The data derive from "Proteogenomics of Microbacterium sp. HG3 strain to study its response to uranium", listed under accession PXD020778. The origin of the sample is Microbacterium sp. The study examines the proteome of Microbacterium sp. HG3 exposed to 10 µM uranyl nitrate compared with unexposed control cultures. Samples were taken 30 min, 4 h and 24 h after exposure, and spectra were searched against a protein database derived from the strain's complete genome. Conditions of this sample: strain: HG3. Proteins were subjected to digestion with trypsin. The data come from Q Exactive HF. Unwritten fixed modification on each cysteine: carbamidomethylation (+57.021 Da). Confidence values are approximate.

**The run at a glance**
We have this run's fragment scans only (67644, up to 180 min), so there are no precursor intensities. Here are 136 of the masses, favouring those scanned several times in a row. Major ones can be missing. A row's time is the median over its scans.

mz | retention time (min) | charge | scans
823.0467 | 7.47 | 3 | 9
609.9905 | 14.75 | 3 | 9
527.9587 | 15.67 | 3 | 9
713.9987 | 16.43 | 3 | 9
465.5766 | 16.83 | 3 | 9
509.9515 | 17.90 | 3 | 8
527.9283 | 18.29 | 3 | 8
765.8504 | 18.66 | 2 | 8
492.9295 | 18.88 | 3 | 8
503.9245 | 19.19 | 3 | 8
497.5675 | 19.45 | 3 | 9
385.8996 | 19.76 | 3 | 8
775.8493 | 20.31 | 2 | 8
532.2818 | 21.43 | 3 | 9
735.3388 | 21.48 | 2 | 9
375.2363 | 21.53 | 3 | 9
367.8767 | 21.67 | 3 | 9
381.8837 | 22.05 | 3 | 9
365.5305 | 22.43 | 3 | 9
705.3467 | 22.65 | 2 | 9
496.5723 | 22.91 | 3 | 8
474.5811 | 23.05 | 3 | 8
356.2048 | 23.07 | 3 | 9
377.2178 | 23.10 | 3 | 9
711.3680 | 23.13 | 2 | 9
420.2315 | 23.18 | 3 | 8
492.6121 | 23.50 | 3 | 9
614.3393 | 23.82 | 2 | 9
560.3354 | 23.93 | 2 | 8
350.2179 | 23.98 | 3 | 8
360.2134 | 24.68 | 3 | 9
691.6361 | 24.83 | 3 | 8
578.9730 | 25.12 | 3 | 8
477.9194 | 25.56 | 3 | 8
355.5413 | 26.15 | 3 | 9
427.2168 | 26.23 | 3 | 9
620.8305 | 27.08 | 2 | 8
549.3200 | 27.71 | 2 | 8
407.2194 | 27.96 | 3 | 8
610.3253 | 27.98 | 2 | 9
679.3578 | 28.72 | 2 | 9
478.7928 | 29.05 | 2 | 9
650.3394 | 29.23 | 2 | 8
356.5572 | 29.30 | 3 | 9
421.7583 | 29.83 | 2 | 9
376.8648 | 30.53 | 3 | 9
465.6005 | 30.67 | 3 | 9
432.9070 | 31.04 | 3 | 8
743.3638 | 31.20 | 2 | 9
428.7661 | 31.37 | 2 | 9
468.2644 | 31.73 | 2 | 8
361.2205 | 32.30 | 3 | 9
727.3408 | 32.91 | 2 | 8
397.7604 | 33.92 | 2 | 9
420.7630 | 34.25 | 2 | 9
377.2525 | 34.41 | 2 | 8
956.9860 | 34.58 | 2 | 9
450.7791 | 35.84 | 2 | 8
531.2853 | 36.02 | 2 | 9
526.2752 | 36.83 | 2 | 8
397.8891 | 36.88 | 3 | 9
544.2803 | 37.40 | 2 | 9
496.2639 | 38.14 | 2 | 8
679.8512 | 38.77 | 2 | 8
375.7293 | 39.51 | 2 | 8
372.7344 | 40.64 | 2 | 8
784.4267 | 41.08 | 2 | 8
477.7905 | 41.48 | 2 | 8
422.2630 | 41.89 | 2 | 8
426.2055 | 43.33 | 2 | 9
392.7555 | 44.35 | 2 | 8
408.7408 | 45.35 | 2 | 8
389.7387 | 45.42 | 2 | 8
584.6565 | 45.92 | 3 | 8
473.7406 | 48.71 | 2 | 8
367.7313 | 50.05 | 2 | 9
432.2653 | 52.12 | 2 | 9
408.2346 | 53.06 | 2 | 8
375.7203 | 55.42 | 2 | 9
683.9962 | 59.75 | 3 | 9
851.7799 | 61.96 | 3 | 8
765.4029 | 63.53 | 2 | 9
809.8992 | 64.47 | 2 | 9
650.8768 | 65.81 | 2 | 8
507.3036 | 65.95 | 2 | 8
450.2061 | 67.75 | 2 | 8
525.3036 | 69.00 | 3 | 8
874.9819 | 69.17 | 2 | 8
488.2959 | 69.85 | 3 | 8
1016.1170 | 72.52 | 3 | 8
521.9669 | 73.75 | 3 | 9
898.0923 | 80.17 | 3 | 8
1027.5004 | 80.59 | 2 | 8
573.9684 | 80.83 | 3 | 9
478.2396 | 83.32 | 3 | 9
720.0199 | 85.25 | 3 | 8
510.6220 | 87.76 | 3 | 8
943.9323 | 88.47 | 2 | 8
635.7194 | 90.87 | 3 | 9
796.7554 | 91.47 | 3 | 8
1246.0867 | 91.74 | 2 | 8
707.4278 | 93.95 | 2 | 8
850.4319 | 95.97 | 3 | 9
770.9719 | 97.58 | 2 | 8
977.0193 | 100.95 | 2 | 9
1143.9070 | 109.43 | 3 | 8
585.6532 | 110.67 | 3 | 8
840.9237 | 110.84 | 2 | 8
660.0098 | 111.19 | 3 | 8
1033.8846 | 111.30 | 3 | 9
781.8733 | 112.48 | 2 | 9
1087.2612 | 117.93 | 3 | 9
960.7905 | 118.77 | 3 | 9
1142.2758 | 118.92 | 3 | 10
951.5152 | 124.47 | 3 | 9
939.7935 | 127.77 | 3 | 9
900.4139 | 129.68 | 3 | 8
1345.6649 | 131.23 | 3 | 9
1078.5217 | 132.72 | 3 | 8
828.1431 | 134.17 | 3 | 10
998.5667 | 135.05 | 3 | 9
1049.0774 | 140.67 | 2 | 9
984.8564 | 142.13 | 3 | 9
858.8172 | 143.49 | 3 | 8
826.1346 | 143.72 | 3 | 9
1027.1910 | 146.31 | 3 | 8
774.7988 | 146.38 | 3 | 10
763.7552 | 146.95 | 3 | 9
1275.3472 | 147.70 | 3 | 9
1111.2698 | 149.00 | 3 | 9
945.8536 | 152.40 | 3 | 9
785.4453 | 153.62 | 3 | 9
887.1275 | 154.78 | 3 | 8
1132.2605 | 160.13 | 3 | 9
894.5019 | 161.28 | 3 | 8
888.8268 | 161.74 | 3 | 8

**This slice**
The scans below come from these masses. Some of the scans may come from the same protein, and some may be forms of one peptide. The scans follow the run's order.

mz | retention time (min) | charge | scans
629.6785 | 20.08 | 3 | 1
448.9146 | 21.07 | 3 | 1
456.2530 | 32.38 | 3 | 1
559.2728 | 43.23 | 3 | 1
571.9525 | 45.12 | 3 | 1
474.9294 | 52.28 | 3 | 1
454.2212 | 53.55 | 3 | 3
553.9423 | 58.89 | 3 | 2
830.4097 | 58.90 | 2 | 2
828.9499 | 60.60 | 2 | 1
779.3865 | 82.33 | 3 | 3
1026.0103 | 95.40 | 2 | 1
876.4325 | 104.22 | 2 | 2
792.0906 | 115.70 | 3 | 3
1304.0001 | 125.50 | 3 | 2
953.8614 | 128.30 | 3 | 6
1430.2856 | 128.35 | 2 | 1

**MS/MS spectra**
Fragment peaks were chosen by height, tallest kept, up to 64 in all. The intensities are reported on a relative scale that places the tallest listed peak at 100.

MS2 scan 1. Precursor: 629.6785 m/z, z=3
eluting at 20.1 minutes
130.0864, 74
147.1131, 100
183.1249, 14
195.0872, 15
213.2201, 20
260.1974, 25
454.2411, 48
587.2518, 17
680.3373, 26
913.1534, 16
Top hit: RAPEPEKRPGFFSQIK
Posterior probability: 0.90
What each peak is:
130.0864, 74 "y1-NH3"
147.1131, 100 "y1"
183.1249, 14 "?"
195.0872, 15 "?"
213.2201, 20 "?"
260.1974, 25 "y2"
454.2411, 48 "b4"
587.2518, 17 "?"
680.3373, 26 "b6"
913.1534, 16 "?"

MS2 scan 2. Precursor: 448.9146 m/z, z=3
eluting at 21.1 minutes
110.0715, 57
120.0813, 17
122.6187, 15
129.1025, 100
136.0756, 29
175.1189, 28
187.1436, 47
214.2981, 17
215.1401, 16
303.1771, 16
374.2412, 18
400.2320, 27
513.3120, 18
Top hit: ITNM(+15.99)IKDLPAGR
Posterior probability: 0.90
Source protein: Hotdog fold thioesterase (F6W70_08265, A0AAD3ZZT8, Microbacterium maritypicum)
What each peak is:
110.0715, 57 "?"
120.0813, 17 "?"
122.6187, 15 "?"
129.1025, 100 "?"
136.0756, 29 "?"
175.1189, 28 "y1"
187.1436, 47 "a2"
214.2981, 17 "?"
215.1401, 16 "b2"
303.1771, 16 "y3"
374.2412, 18 "?"
400.2320, 27 "y4"
513.3120, 18 "y5"

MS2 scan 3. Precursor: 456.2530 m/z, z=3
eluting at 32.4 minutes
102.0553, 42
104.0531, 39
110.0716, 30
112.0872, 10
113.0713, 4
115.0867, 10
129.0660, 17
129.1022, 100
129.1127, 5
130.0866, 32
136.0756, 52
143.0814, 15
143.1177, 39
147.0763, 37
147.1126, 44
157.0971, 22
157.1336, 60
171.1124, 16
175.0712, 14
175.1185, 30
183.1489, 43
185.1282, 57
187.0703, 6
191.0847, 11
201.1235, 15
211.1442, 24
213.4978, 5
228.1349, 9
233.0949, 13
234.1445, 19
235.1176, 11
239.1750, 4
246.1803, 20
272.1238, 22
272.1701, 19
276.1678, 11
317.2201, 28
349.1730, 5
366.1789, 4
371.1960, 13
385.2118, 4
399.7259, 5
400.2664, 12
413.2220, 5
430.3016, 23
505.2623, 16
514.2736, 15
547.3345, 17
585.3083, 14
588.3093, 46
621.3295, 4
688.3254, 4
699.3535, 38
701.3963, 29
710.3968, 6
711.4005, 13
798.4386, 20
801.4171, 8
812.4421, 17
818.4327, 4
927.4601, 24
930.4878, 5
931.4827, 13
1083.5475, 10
Top hit: LAVGVDINATHTR
Posterior probability: 0.99
Source protein: Hotdog fold thioesterase (F6W70_08265, A0AAD3ZZT8, Microbacterium maritypicum)
What each peak is:
102.0553, 42 "?"
104.0531, 39 "?"
110.0716, 30 "imm H"
112.0872, 10 "imm R-NH3"
113.0713, 4 "?"
115.0867, 10 "?"
129.0660, 17 "?"
129.1022, 100 "?"
129.1127, 5 "imm R"
130.0866, 32 "?"
136.0756, 52 "?"
143.0814, 15 "?"
143.1177, 39 "?"
147.0763, 37 "?"
147.1126, 44 "?"
157.0971, 22 "?"
157.1336, 60 "a2"
171.1124, 16 "?"
175.0712, 14 "?"
175.1185, 30 "y1"
183.1489, 43 "?"
185.1282, 57 "b2"
187.0703, 6 "?"
191.0847, 11 "?"
201.1235, 15 "?"
211.1442, 24 "?"
213.4978, 5 "?"
228.1349, 9 "internal-AVG"
233.0949, 13 "?"
234.1445, 19 "?"
235.1176, 11 "?"
239.1750, 4 "?"
246.1803, 20 "?"
272.1238, 22 "internal-GVD"
272.1701, 19 "?"
276.1678, 11 "y2"
317.2201, 28 "?"
349.1730, 5 "?"
366.1789, 4 "?"
371.1960, 13 "?"
385.2118, 4 "?"
399.7259, 5 "?"
400.2664, 12 "?"
413.2220, 5 "y3"
430.3016, 23 "?"
505.2623, 16 "y9-NH3^2"
514.2736, 15 "y4"
547.3345, 17 "?"
585.3083, 14 "y5"
588.3093, 46 "b12-NH3^2"
621.3295, 4 "?"
688.3254, 4 "?"
699.3535, 38 "y6"
701.3963, 29 "?"
710.3968, 6 "?"
711.4005, 13 "?"
798.4386, 20 "?"
801.4171, 8 "?"
812.4421, 17 "y7"
818.4327, 4 "?"
927.4601, 24 "y8"
930.4878, 5 "?"
931.4827, 13 "?"
1083.5475, 10 "y10"
Probable co-eluting peptide: SSMEGYYFKPR (3+), giving b2 175.0712, y2 272.1701, y3 400.2664, y4 547.3345, y5 710.3968, y7 930.4878

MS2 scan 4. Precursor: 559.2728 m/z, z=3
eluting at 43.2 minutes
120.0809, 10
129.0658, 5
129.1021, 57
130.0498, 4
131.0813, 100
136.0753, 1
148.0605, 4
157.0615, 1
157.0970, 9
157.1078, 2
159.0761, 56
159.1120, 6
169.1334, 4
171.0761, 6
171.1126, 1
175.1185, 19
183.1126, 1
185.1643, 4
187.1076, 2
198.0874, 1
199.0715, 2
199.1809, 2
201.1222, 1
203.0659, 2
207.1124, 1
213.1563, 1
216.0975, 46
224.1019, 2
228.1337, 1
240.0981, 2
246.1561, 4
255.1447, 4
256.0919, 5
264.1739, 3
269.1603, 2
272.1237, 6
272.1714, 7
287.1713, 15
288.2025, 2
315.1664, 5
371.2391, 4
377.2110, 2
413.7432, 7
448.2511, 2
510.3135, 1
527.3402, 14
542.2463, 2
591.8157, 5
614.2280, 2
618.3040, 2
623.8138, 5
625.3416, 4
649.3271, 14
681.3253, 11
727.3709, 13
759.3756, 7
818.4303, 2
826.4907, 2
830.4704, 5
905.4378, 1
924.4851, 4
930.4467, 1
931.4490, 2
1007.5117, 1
Top hit: SAGVDSAM(+15.99)DALDRVPR
Posterior probability: 0.99
What each peak is:
120.0809, 10 "?"
129.0658, 5 "internal-AG"
129.1021, 57 "internal-GV-CO"
130.0498, 4 "?"
131.0813, 100 "a2"
136.0753, 1 "?"
148.0605, 4 "?"
157.0615, 1 "?"
157.0970, 9 "internal-GV"
157.1078, 2 "y1-H2O"
159.0761, 56 "b2"
159.1120, 6 "?"
169.1334, 4 "?"
171.0761, 6 "?"
171.1126, 1 "?"
175.1185, 19 "y1"
183.1126, 1 "?"
185.1643, 4 "?"
187.1076, 2 "?"
198.0874, 1 "b3-H2O"
199.0715, 2 "?"
199.1809, 2 "?"
201.1222, 1 "?"
203.0659, 2 "internal-DS"
207.1124, 1 "?"
213.1563, 1 "?"
216.0975, 46 "b3"
224.1019, 2 "?"
228.1337, 1 "internal-AGV"
240.0981, 2 "?"
246.1561, 4 "?"
255.1447, 4 "y2-NH3"
256.0919, 5 "?"
264.1739, 3 "y4^2"
269.1603, 2 "?"
272.1237, 6 "internal-GVD"
272.1714, 7 "y2"
287.1713, 15 "a4"
288.2025, 2 "?"
315.1664, 5 "b4"
371.2391, 4 "y3"
377.2110, 2 "?"
413.7432, 7 "y7^2"
448.2511, 2 "?"
510.3135, 1 "y4-NH3"
527.3402, 14 "y4"
542.2463, 2 "?"
591.8157, 5 "y11-CH4SO^2"
614.2280, 2 "?"
618.3040, 2 "?"
623.8138, 5 "y11^2"
625.3416, 4 "y5-NH3"
649.3271, 14 "y12-CH4SO^2"
681.3253, 11 "y12^2"
727.3709, 13 "y14-CH4SO^2"
759.3756, 7 "y14^2"
818.4303, 2 "?"
826.4907, 2 "y7"
830.4704, 5 "?"
905.4378, 1 "?"
924.4851, 4 "y8-NH3"
930.4467, 1 "?"
931.4490, 2 "?"
1007.5117, 1 "?"

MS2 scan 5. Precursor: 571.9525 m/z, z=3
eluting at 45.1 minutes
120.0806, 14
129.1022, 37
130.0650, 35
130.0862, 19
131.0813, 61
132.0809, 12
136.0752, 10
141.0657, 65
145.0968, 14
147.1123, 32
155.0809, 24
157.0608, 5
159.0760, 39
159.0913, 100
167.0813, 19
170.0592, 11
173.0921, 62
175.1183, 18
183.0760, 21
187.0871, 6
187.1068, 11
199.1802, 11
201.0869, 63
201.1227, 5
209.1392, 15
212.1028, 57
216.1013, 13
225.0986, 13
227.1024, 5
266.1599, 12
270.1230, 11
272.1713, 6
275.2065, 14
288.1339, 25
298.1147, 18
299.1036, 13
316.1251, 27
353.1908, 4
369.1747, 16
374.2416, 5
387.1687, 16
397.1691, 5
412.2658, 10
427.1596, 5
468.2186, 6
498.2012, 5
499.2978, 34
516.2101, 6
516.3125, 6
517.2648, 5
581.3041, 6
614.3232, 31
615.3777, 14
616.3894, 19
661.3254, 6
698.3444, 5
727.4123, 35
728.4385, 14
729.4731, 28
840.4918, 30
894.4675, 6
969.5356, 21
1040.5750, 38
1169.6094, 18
Top hit: GTAEWEAELLDSHKK
Posterior probability: 0.99
What each peak is:
120.0806, 14 "?"
129.1022, 37 "y1-H2O"
130.0650, 35 "?"
130.0862, 19 "y1-NH3"
131.0813, 61 "a2"
132.0809, 12 "?"
136.0752, 10 "?"
141.0657, 65 "b2-H2O"
145.0968, 14 "internal-TA-CO"
147.1123, 32 "y1"
155.0809, 24 "internal-TA-H2O"
157.0608, 5 "?"
159.0760, 39 "b2"
159.0913, 100 "imm W"
167.0813, 19 "?"
170.0592, 11 "?"
173.0921, 62 "internal-TA"
175.1183, 18 "?"
183.0760, 21 "internal-AE-H2O"
187.0871, 6 "?"
187.1068, 11 "?"
199.1802, 11 "?"
201.0869, 63 "internal-AE"
201.1227, 5 "?"
209.1392, 15 "?"
212.1028, 57 "b3-H2O"
216.1013, 13 "?"
225.0986, 13 "internal-SH"
227.1024, 5 "?"
266.1599, 12 "internal-HK"
270.1230, 11 "?"
272.1713, 6 "?"
275.2065, 14 "y2"
288.1339, 25 "?"
298.1147, 18 "?"
299.1036, 13 "?"
316.1251, 27 "?"
353.1908, 4 "internal-SHK"
369.1747, 16 "?"
374.2416, 5 "?"
387.1687, 16 "?"
397.1691, 5 "?"
412.2658, 10 "y3"
427.1596, 5 "?"
468.2186, 6 "internal-DSHK"
498.2012, 5 "?"
499.2978, 34 "y4"
516.2101, 6 "internal-AEWE"
516.3125, 6 "?"
517.2648, 5 "?"
581.3041, 6 "?"
614.3232, 31 "y5"
615.3777, 14 "?"
616.3894, 19 "?"
661.3254, 6 "?"
698.3444, 5 "?"
727.4123, 35 "y6"
728.4385, 14 "?"
729.4731, 28 "?"
840.4918, 30 "y7"
894.4675, 6 "?"
969.5356, 21 "y8"
1040.5750, 38 "y9"
1169.6094, 18 "y10"

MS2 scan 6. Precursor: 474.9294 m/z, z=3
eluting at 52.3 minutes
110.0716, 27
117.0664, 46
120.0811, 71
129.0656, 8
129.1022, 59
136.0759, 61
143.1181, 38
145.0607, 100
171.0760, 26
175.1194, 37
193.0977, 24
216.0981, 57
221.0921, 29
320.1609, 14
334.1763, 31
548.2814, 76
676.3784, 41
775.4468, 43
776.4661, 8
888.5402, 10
Top hit: SGAVGYLVKPFER
Posterior probability: 0.99
Source protein: Transcriptional regulatory protein (F6W70_06455, A0AAD3ZZX8, Microbacterium maritypicum)
What each peak is:
110.0716, 27 "?"
117.0664, 46 "a2"
120.0811, 71 "imm F"
129.0656, 8 "internal-GA"
129.1022, 59 "?"
136.0759, 61 "imm Y"
143.1181, 38 "?"
145.0607, 100 "b2"
171.0760, 26 "?"
175.1194, 37 "y1"
193.0977, 24 "internal-GY-CO"
216.0981, 57 "b3"
221.0921, 29 "internal-GY"
320.1609, 14 "internal-VGY"
334.1763, 31 "internal-GYL"
548.2814, 76 "y4"
676.3784, 41 "y5"
775.4468, 43 "y6"
776.4661, 8 "?"
888.5402, 10 "?"

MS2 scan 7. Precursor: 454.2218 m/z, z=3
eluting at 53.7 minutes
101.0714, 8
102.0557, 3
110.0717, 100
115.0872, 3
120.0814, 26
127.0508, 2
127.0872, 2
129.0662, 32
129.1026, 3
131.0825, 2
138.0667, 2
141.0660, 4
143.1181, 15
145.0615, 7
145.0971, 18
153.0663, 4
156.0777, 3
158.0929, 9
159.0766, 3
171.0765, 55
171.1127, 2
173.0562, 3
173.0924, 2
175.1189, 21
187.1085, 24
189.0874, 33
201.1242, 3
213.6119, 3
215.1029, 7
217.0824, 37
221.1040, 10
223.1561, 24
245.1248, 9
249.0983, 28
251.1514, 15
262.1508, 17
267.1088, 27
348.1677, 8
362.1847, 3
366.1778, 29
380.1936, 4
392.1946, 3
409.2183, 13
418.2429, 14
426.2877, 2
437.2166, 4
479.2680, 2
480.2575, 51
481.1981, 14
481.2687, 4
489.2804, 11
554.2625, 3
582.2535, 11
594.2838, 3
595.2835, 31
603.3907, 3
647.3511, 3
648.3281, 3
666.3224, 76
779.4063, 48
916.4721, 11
Top hit: TDVEHIADAFSR
Posterior probability: 0.99
Source protein: SGNH/GDSL hydrolase family protein (PWF71_08345, A0AAJ5VEG2, Microbacterium maritypicum)
What each peak is:
101.0714, 8 "?"
102.0557, 3 "imm E"
110.0717, 100 "imm H"
115.0872, 3 "?"
120.0814, 26 "imm F"
127.0508, 2 "?"
127.0872, 2 "?"
129.0662, 32 "?"
129.1026, 3 "?"
131.0825, 2 "?"
138.0667, 2 "?"
141.0660, 4 "?"
143.1181, 15 "?"
145.0615, 7 "?"
145.0971, 18 "?"
153.0663, 4 "?"
156.0777, 3 "?"
158.0929, 9 "y1-NH3"
159.0766, 3 "?"
171.0765, 55 "?"
171.1127, 2 "?"
173.0562, 3 "?"
173.0924, 2 "?"
175.1189, 21 "y1"
187.1085, 24 "internal-DV-CO"
189.0874, 33 "a2"
201.1242, 3 "?"
213.6119, 3 "?"
215.1029, 7 "internal-DV"
217.0824, 37 "b2"
221.1040, 10 "?"
223.1561, 24 "internal-HI-CO"
245.1248, 9 "y2-NH3"
249.0983, 28 "internal-EH-H2O"
251.1514, 15 "internal-HI"
262.1508, 17 "y2"
267.1088, 27 "internal-EH"
348.1677, 8 "b6^2"
362.1847, 3 "internal-EHI-H2O"
366.1778, 29 "internal-VEH"
380.1936, 4 "internal-EHI"
392.1946, 3 "y3-NH3"
409.2183, 13 "y3"
418.2429, 14 "?"
426.2877, 2 "?"
437.2166, 4 "internal-HIAD"
479.2680, 2 "?"
480.2575, 51 "y4"
481.1981, 14 "?"
481.2687, 4 "?"
489.2804, 11 "?"
554.2625, 3 "?"
582.2535, 11 "b5"
594.2838, 3 "?"
595.2835, 31 "y5"
603.3907, 3 "?"
647.3511, 3 "?"
648.3281, 3 "?"
666.3224, 76 "y6"
779.4063, 48 "y7"
916.4721, 11 "y8"

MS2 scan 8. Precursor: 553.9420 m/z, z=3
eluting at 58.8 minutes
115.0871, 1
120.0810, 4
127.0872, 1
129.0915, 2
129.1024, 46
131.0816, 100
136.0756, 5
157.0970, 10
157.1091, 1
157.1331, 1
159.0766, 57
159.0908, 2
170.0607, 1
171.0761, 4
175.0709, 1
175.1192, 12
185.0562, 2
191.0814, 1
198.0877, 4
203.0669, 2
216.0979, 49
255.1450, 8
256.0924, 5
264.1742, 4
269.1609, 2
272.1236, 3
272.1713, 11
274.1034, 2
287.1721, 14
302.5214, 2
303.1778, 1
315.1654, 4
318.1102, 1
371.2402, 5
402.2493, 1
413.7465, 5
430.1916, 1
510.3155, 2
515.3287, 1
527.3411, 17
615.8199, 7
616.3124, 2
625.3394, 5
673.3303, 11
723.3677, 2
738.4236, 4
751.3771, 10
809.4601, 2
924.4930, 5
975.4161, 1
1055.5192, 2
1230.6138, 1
Relative to scan 4, this peptide measures about 15.99 Da lighter. Recurring here: scan 4's b3, b4, y1, y2, y3, y4, y4^2 and y7^2. Shifted by that mass, divided by the ion's charge: scan 4's y11^2 to 615.8199, y12^2 to 673.3303, y14^2 to 751.3771.
Top hit: SAGVDSAMDALDRVPR
Posterior probability: 0.99
What each peak is:
115.0871, 1 "?"
120.0810, 4 "?"
127.0872, 1 "?"
129.0915, 2 "?"
129.1024, 46 "internal-GV-CO"
131.0816, 100 "a2"
136.0756, 5 "?"
157.0970, 10 "internal-GV"
157.1091, 1 "y1-H2O"
157.1331, 1 "?"
159.0766, 57 "b2"
159.0908, 2 "?"
170.0607, 1 "?"
171.0761, 4 "?"
175.0709, 1 "internal-DS-CO"
175.1192, 12 "y1"
185.0562, 2 "internal-DS-H2O"
191.0814, 1 "?"
198.0877, 4 "b3-H2O"
203.0669, 2 "internal-DS"
216.0979, 49 "b3"
255.1450, 8 "y2-NH3"
256.0924, 5 "internal-DSA-H2O"
264.1742, 4 "y4^2"
269.1609, 2 "?"
272.1236, 3 "internal-GVD"
272.1713, 11 "y2"
274.1034, 2 "internal-DSA"
287.1721, 14 "a4"
302.5214, 2 "?"
303.1778, 1 "?"
315.1654, 4 "b4"
318.1102, 1 "internal-AMD"
371.2402, 5 "y3"
402.2493, 1 "?"
413.7465, 5 "y7^2"
430.1916, 1 "b5"
510.3155, 2 "y4-NH3"
515.3287, 1 "?"
527.3411, 17 "y4"
615.8199, 7 "y11^2"
616.3124, 2 "?"
625.3394, 5 "y5-NH3"
673.3303, 11 "y12^2"
723.3677, 2 "?"
738.4236, 4 "y6-NH3"
751.3771, 10 "y14^2"
809.4601, 2 "y7-NH3"
924.4930, 5 "y8-NH3"
975.4161, 1 "?"
1055.5192, 2 "y9-NH3"
1230.6138, 1 "y11"

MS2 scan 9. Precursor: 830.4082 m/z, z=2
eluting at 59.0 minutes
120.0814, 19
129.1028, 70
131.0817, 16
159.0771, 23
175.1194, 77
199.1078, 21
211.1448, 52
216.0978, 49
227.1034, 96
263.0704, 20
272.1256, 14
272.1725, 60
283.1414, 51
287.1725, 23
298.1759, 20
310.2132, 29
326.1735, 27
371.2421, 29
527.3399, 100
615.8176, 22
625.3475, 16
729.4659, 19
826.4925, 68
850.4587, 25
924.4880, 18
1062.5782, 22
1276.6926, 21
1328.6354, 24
Same neutral mass as scan 8, at another charge and at about the same time. Recurring here: scan 8's b2, b3, y1, y2, y3, y4 and y11^2.
Top hit: SAGVDSAMDALDRVPR
Posterior probability: 0.99
What each peak is:
120.0814, 19 "?"
129.1028, 70 "?"
131.0817, 16 "a2"
159.0771, 23 "b2"
175.1194, 77 "y1"
199.1078, 21 "?"
211.1448, 52 "?"
216.0978, 49 "b3"
227.1034, 96 "?"
263.0704, 20 "?"
272.1256, 14 "internal-GVD"
272.1725, 60 "y2"
283.1414, 51 "?"
287.1725, 23 "?"
298.1759, 20 "?"
310.2132, 29 "?"
326.1735, 27 "?"
371.2421, 29 "y3"
527.3399, 100 "y4"
615.8176, 22 "y11^2"
625.3475, 16 "y5-NH3"
729.4659, 19 "?"
826.4925, 68 "y7"
850.4587, 25 "?"
924.4880, 18 "y8-NH3"
1062.5782, 22 "?"
1276.6926, 21 "?"
1328.6354, 24 "y12-NH3"

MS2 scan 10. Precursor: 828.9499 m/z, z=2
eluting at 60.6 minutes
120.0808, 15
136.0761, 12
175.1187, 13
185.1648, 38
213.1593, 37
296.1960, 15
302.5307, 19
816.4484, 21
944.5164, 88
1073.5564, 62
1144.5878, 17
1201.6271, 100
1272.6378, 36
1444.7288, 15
Top hit: LVTAAGAEGASLQELAR
Posterior probability: 0.99
What each peak is:
120.0808, 15 "?"
136.0761, 12 "?"
175.1187, 13 "y1"
185.1648, 38 "a2"
213.1593, 37 "b2"
296.1960, 15 "b3-H2O"
302.5307, 19 "?"
816.4484, 21 "y7"
944.5164, 88 "y9"
1073.5564, 62 "y10"
1144.5878, 17 "y11"
1201.6271, 100 "y12"
1272.6378, 36 "y13"
1444.7288, 15 "y15"

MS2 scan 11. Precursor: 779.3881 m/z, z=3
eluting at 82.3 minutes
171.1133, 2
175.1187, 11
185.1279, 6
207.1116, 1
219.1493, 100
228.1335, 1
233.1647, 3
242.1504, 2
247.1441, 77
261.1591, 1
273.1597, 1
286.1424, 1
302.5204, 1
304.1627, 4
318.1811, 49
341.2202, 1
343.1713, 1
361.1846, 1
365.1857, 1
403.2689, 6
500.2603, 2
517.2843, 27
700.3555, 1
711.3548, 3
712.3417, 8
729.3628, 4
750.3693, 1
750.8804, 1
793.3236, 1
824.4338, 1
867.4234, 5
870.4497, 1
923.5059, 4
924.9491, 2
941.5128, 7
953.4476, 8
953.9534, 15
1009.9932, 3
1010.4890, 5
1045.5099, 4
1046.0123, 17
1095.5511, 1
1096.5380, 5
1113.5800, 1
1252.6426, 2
Top hit: FVAIGDSFTEGVGDVLPDGRER
Posterior probability: 0.99
Source protein: SGNH/GDSL hydrolase family protein (PWF71_08345, A0AAJ5VEG2, Microbacterium maritypicum)
What each peak is:
171.1133, 2 "internal-VA"
175.1187, 11 "y1"
185.1279, 6 "internal-AI"
207.1116, 1 "?"
219.1493, 100 "a2"
228.1335, 1 "?"
233.1647, 3 "?"
242.1504, 2 "internal-AIG"
247.1441, 77 "b2"
261.1591, 1 "?"
273.1597, 1 "?"
286.1424, 1 "?"
302.5204, 1 "?"
304.1627, 4 "y2"
318.1811, 49 "b3"
341.2202, 1 "internal-VAIG"
343.1713, 1 "internal-GRE"
361.1846, 1 "?"
365.1857, 1 "y6^2"
403.2689, 6 "?"
500.2603, 2 "y4-NH3"
517.2843, 27 "y4"
700.3555, 1 "?"
711.3548, 3 "y6-H2O"
712.3417, 8 "y6-NH3"
729.3628, 4 "y6"
750.3693, 1 "y14^2"
750.8804, 1 "?"
793.3236, 1 "?"
824.4338, 1 "y7-H2O"
867.4234, 5 "y16^2"
870.4497, 1 "?"
923.5059, 4 "y8-H2O"
924.9491, 2 "?"
941.5128, 7 "y8"
953.4476, 8 "y18^2"
953.9534, 15 "y18^2 13C"
1009.9932, 3 "y19^2"
1010.4890, 5 "y19^2 13C"
1045.5099, 4 "y20^2"
1046.0123, 17 "?"
1095.5511, 1 "y10-H2O"
1096.5380, 5 "y10-NH3"
1113.5800, 1 "?"
1252.6426, 2 "?"

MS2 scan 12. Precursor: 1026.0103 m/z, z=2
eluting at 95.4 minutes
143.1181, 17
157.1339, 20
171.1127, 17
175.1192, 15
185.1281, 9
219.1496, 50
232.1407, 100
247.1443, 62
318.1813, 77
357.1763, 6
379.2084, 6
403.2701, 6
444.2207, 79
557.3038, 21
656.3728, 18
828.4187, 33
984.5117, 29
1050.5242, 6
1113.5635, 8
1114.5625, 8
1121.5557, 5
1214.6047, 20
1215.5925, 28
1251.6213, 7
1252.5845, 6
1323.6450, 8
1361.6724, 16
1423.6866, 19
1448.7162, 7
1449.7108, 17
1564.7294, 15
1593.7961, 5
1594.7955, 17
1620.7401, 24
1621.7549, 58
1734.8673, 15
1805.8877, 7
Against scan 11, this peptide measures about 285.14 Da lighter. The peaks in common include that scan's b2, b3 and y1. Moved by the same mass: that scan's y4 to 232.1407 (y2 here), y6 to 444.2207 (y4 here), y8 to 656.3728 (y6 here).
Top hit: FVAIGDSFTEGVGDVLPDGR
Posterior probability: 0.99
Source protein: SGNH/GDSL hydrolase family protein (PWF71_08345, A0AAJ5VEG2, Microbacterium maritypicum)
What each peak is:
143.1181, 17 "internal-VA-CO"
157.1339, 20 "internal-AI-CO"
171.1127, 17 "internal-VA"
175.1192, 15 "y1"
185.1281, 9 "internal-AI"
219.1496, 50 "a2"
232.1407, 100 "y2"
247.1443, 62 "b2"
318.1813, 77 "b3"
357.1763, 6 "internal-AIGD"
379.2084, 6 "?"
403.2701, 6 "?"
444.2207, 79 "y4"
557.3038, 21 "y5"
656.3728, 18 "y6"
828.4187, 33 "y8"
984.5117, 29 "y10"
1050.5242, 6 "?"
1113.5635, 8 "y11"
1114.5625, 8 "y11 13C"
1121.5557, 5 "?"
1214.6047, 20 "y12"
1215.5925, 28 "?"
1251.6213, 7 "?"
1252.5845, 6 "?"
1323.6450, 8 "?"
1361.6724, 16 "y13"
1423.6866, 19 "?"
1448.7162, 7 "y14"
1449.7108, 17 "?"
1564.7294, 15 "?"
1593.7961, 5 "?"
1594.7955, 17 "?"
1620.7401, 24 "y16"
1621.7549, 58 "?"
1734.8673, 15 "?"
1805.8877, 7 "?"

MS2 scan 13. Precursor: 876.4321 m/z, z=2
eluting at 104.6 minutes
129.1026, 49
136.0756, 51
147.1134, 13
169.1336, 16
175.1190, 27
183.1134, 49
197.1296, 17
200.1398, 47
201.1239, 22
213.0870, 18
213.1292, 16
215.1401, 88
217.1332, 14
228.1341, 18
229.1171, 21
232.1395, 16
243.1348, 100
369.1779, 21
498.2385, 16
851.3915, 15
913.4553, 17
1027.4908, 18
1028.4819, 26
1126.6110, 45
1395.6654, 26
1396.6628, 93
Top hit: no reliable match

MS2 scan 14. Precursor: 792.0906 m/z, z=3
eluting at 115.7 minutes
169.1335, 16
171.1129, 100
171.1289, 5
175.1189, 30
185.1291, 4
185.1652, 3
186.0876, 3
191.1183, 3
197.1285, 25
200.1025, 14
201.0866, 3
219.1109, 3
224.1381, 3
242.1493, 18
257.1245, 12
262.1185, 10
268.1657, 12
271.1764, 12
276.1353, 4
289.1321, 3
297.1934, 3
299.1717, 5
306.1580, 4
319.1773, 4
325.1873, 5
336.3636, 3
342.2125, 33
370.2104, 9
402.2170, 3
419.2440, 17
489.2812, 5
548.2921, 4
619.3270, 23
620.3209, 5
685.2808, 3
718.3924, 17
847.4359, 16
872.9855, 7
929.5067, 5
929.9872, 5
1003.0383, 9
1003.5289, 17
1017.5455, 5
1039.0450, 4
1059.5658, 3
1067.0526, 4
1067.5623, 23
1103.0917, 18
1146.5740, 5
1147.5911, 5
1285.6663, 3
Top hit: GLAGAFNSQILREGLEVAELMR
Posterior probability: 0.99
What each peak is:
169.1335, 16 "?"
171.1129, 100 "b2"
171.1289, 5 "?"
175.1189, 30 "y1"
185.1291, 4 "internal-LA"
185.1652, 3 "?"
186.0876, 3 "?"
191.1183, 3 "internal-AF-CO"
197.1285, 25 "?"
200.1025, 14 "internal-AGA"
201.0866, 3 "internal-AE"
219.1109, 3 "internal-AF"
224.1381, 3 "b3-H2O"
242.1493, 18 "b3"
257.1245, 12 "?"
262.1185, 10 "internal-FN"
268.1657, 12 "?"
271.1764, 12 "a4"
276.1353, 4 "internal-GAF"
289.1321, 3 "y2-NH3"
297.1934, 3 "?"
299.1717, 5 "b4"
306.1580, 4 "y2"
319.1773, 4 "?"
325.1873, 5 "?"
336.3636, 3 "?"
342.2125, 33 "a5"
370.2104, 9 "b5"
402.2170, 3 "y3-NH3"
419.2440, 17 "y3"
489.2812, 5 "?"
548.2921, 4 "y4"
619.3270, 23 "y5"
620.3209, 5 "?"
685.2808, 3 "?"
718.3924, 17 "y6"
847.4359, 16 "y7"
872.9855, 7 "?"
929.5067, 5 "y16^2"
929.9872, 5 "?"
1003.0383, 9 "y17^2"
1003.5289, 17 "?"
1017.5455, 5 "y9"
1039.0450, 4 "?"
1059.5658, 3 "?"
1067.0526, 4 "y19^2"
1067.5623, 23 "?"
1103.0917, 18 "?"
1146.5740, 5 "y10"
1147.5911, 5 "?"
1285.6663, 3 "y11-NH3"

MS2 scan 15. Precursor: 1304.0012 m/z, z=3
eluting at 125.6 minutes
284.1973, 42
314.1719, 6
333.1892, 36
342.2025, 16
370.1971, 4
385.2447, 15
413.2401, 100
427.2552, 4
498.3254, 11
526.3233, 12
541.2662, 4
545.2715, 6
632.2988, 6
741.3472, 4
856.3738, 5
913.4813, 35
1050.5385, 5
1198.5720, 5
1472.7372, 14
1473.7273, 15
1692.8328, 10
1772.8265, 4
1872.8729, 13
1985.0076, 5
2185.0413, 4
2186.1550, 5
Top hit: AIVEIPLDGSAAEDASAITVIVQGDGFFAHPALSPDGTR at M+2
Posterior probability: 0.85
What each peak is:
284.1973, 42 "b3"
314.1719, 6 "?"
333.1892, 36 "y3"
342.2025, 16 "internal-IVE"
370.1971, 4 "?"
385.2447, 15 "a4"
413.2401, 100 "b4"
427.2552, 4 "?"
498.3254, 11 "?"
526.3233, 12 "b5"
541.2662, 4 "internal-PLDGSA"
545.2715, 6 "y5"
632.2988, 6 "y6"
741.3472, 4 "?"
856.3738, 5 "?"
913.4813, 35 "y9"
1050.5385, 5 "y10"
1198.5720, 5 "?"
1472.7372, 14 "y14"
1473.7273, 15 "?"
1692.8328, 10 "?"
1772.8265, 4 "y17"
1872.8729, 13 "?"
1985.0076, 5 "y19"
2185.0413, 4 "?"
2186.1550, 5 "?"

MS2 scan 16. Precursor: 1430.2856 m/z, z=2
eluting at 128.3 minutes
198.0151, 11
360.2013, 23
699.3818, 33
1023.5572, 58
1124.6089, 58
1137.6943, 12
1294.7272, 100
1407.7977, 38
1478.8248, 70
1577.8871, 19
Top hit: IVVLDSPQMDALVALGITPVGAPEIGAGR
Posterior probability: 0.90
Source protein: Iron-siderophore ABC transporter substrate-binding protein (PWF71_01605, A0AAJ5VBY4, Microbacterium maritypicum)
What each peak is:
198.0151, 11 "?"
360.2013, 23 "y4"
699.3818, 33 "y7"
1023.5572, 58 "y11"
1124.6089, 58 "y12"
1137.6943, 12 "?"
1294.7272, 100 "y14"
1407.7977, 38 "y15"
1478.8248, 70 "y16"
1577.8871, 19 "y17"

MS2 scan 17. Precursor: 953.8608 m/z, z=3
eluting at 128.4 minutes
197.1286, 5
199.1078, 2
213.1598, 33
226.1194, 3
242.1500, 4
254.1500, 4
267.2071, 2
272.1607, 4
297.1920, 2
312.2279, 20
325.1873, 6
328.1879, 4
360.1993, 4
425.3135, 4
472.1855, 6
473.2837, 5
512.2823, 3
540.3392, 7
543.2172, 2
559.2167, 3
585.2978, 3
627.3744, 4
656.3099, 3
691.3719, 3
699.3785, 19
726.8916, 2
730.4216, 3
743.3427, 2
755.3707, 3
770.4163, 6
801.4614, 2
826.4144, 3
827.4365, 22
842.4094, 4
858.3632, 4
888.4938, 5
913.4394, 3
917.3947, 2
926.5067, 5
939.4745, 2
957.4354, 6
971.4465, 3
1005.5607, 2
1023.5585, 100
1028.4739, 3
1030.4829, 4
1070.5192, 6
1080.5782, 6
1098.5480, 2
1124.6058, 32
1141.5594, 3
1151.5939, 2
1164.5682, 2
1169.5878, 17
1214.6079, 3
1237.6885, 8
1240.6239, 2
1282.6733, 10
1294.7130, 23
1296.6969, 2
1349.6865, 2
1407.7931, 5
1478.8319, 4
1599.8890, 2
Same neutral mass as scan 16, at another charge and at about the same time. The peaks in common include scan 16's y4, y7, y11, y12, y14, y15 and y16.
Top hit: IVVLDSPQMDALVALGITPVGAPEIGAGR
Posterior probability: 0.99
Source protein: Iron-siderophore ABC transporter substrate-binding protein (PWF71_01605, A0AAJ5VBY4, Microbacterium maritypicum)
What each peak is:
197.1286, 5 "internal-PV"
199.1078, 2 "internal-TP"
213.1598, 33 "b2"
226.1194, 3 "internal-PQ"
242.1500, 4 "internal-ALG"
254.1500, 4 "internal-PVG"
267.2071, 2 "?"
272.1607, 4 "internal-GIT"
297.1920, 2 "?"
312.2279, 20 "b3"
325.1873, 6 "internal-PVGA"
328.1879, 4 "internal-VLD"
360.1993, 4 "y4"
425.3135, 4 "b4"
472.1855, 6 "internal-PQMD"
473.2837, 5 "y5"
512.2823, 3 "y11^2"
540.3392, 7 "b5"
543.2172, 2 "?"
559.2167, 3 "?"
585.2978, 3 "y6-NH3"
627.3744, 4 "b6"
656.3099, 3 "internal-PQMDAL"
691.3719, 3 "?"
699.3785, 19 "y7"
726.8916, 2 "?"
730.4216, 3 "?"
743.3427, 2 "?"
755.3707, 3 "?"
770.4163, 6 "y8"
801.4614, 2 "?"
826.4144, 3 "?"
827.4365, 22 "y9"
842.4094, 4 "?"
858.3632, 4 "?"
888.4938, 5 "?"
913.4394, 3 "?"
917.3947, 2 "?"
926.5067, 5 "y10"
939.4745, 2 "?"
957.4354, 6 "?"
971.4465, 3 "?"
1005.5607, 2 "?"
1023.5585, 100 "y11"
1028.4739, 3 "?"
1030.4829, 4 "?"
1070.5192, 6 "?"
1080.5782, 6 "?"
1098.5480, 2 "b10"
1124.6058, 32 "y12"
1141.5594, 3 "?"
1151.5939, 2 "?"
1164.5682, 2 "?"
1169.5878, 17 "b11"
1214.6079, 3 "?"
1237.6885, 8 "y13"
1240.6239, 2 "?"
1282.6733, 10 "b12"
1294.7130, 23 "y14"
1296.6969, 2 "?"
1349.6865, 2 "?"
1407.7931, 5 "y15"
1478.8319, 4 "y16"
1599.8890, 2 "?"

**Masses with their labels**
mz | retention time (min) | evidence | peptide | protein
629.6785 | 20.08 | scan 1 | RAPEPEKRPGFFSQIK | -
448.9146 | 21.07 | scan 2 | ITNM(+15.99)IKDLPAGR | Hotdog fold thioesterase (A0AAD3ZZT8)
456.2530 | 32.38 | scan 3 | LAVGVDINATHTR | Hotdog fold thioesterase (A0AAD3ZZT8)
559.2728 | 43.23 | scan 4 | SAGVDSAM(+15.99)DALDRVPR | -
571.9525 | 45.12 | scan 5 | GTAEWEAELLDSHKK | -
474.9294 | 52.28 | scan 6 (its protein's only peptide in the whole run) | SGAVGYLVKPFER | Transcriptional regulatory protein (A0AAD3ZZX8) (rests on one peptide)
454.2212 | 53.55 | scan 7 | TDVEHIADAFSR | SGNH/GDSL hydrolase family protein (A0AAJ5VEG2)
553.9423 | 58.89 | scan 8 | SAGVDSAMDALDRVPR | -
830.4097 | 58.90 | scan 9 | SAGVDSAMDALDRVPR | -
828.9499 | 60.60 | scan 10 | LVTAAGAEGASLQELAR | -
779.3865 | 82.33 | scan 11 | FVAIGDSFTEGVGDVLPDGRER | SGNH/GDSL hydrolase family protein (A0AAJ5VEG2)
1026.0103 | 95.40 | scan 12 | FVAIGDSFTEGVGDVLPDGR | SGNH/GDSL hydrolase family protein (A0AAJ5VEG2)
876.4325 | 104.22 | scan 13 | unknown | -
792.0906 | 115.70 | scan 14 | GLAGAFNSQILREGLEVAELMR | -
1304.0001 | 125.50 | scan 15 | AIVEIPLDGSAAEDASAITVIVQGDGFFAHPALSPDGTR at M+2 | -
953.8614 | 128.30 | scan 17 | IVVLDSPQMDALVALGITPVGAPEIGAGR | Iron-siderophore ABC transporter substrate-binding protein (A0AAJ5VBY4)
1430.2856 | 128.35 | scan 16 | IVVLDSPQMDALVALGITPVGAPEIGAGR | Iron-siderophore ABC transporter substrate-binding protein (A0AAJ5VBY4)

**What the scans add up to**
- Scans 2 and 3: 2 peptides of Hotdog fold thioesterase (F6W70_08265, A0AAD3ZZT8, Microbacterium maritypicum). These scans cover residues 79-91 and 131-142 of its 142 residues.
- Scans 7, 11 and 12: 3 peptides of SGNH/GDSL hydrolase family protein (PWF71_08345, A0AAJ5VEG2, Microbacterium maritypicum). These scans cover residues 6-27 and 90-101 of its 251 residues.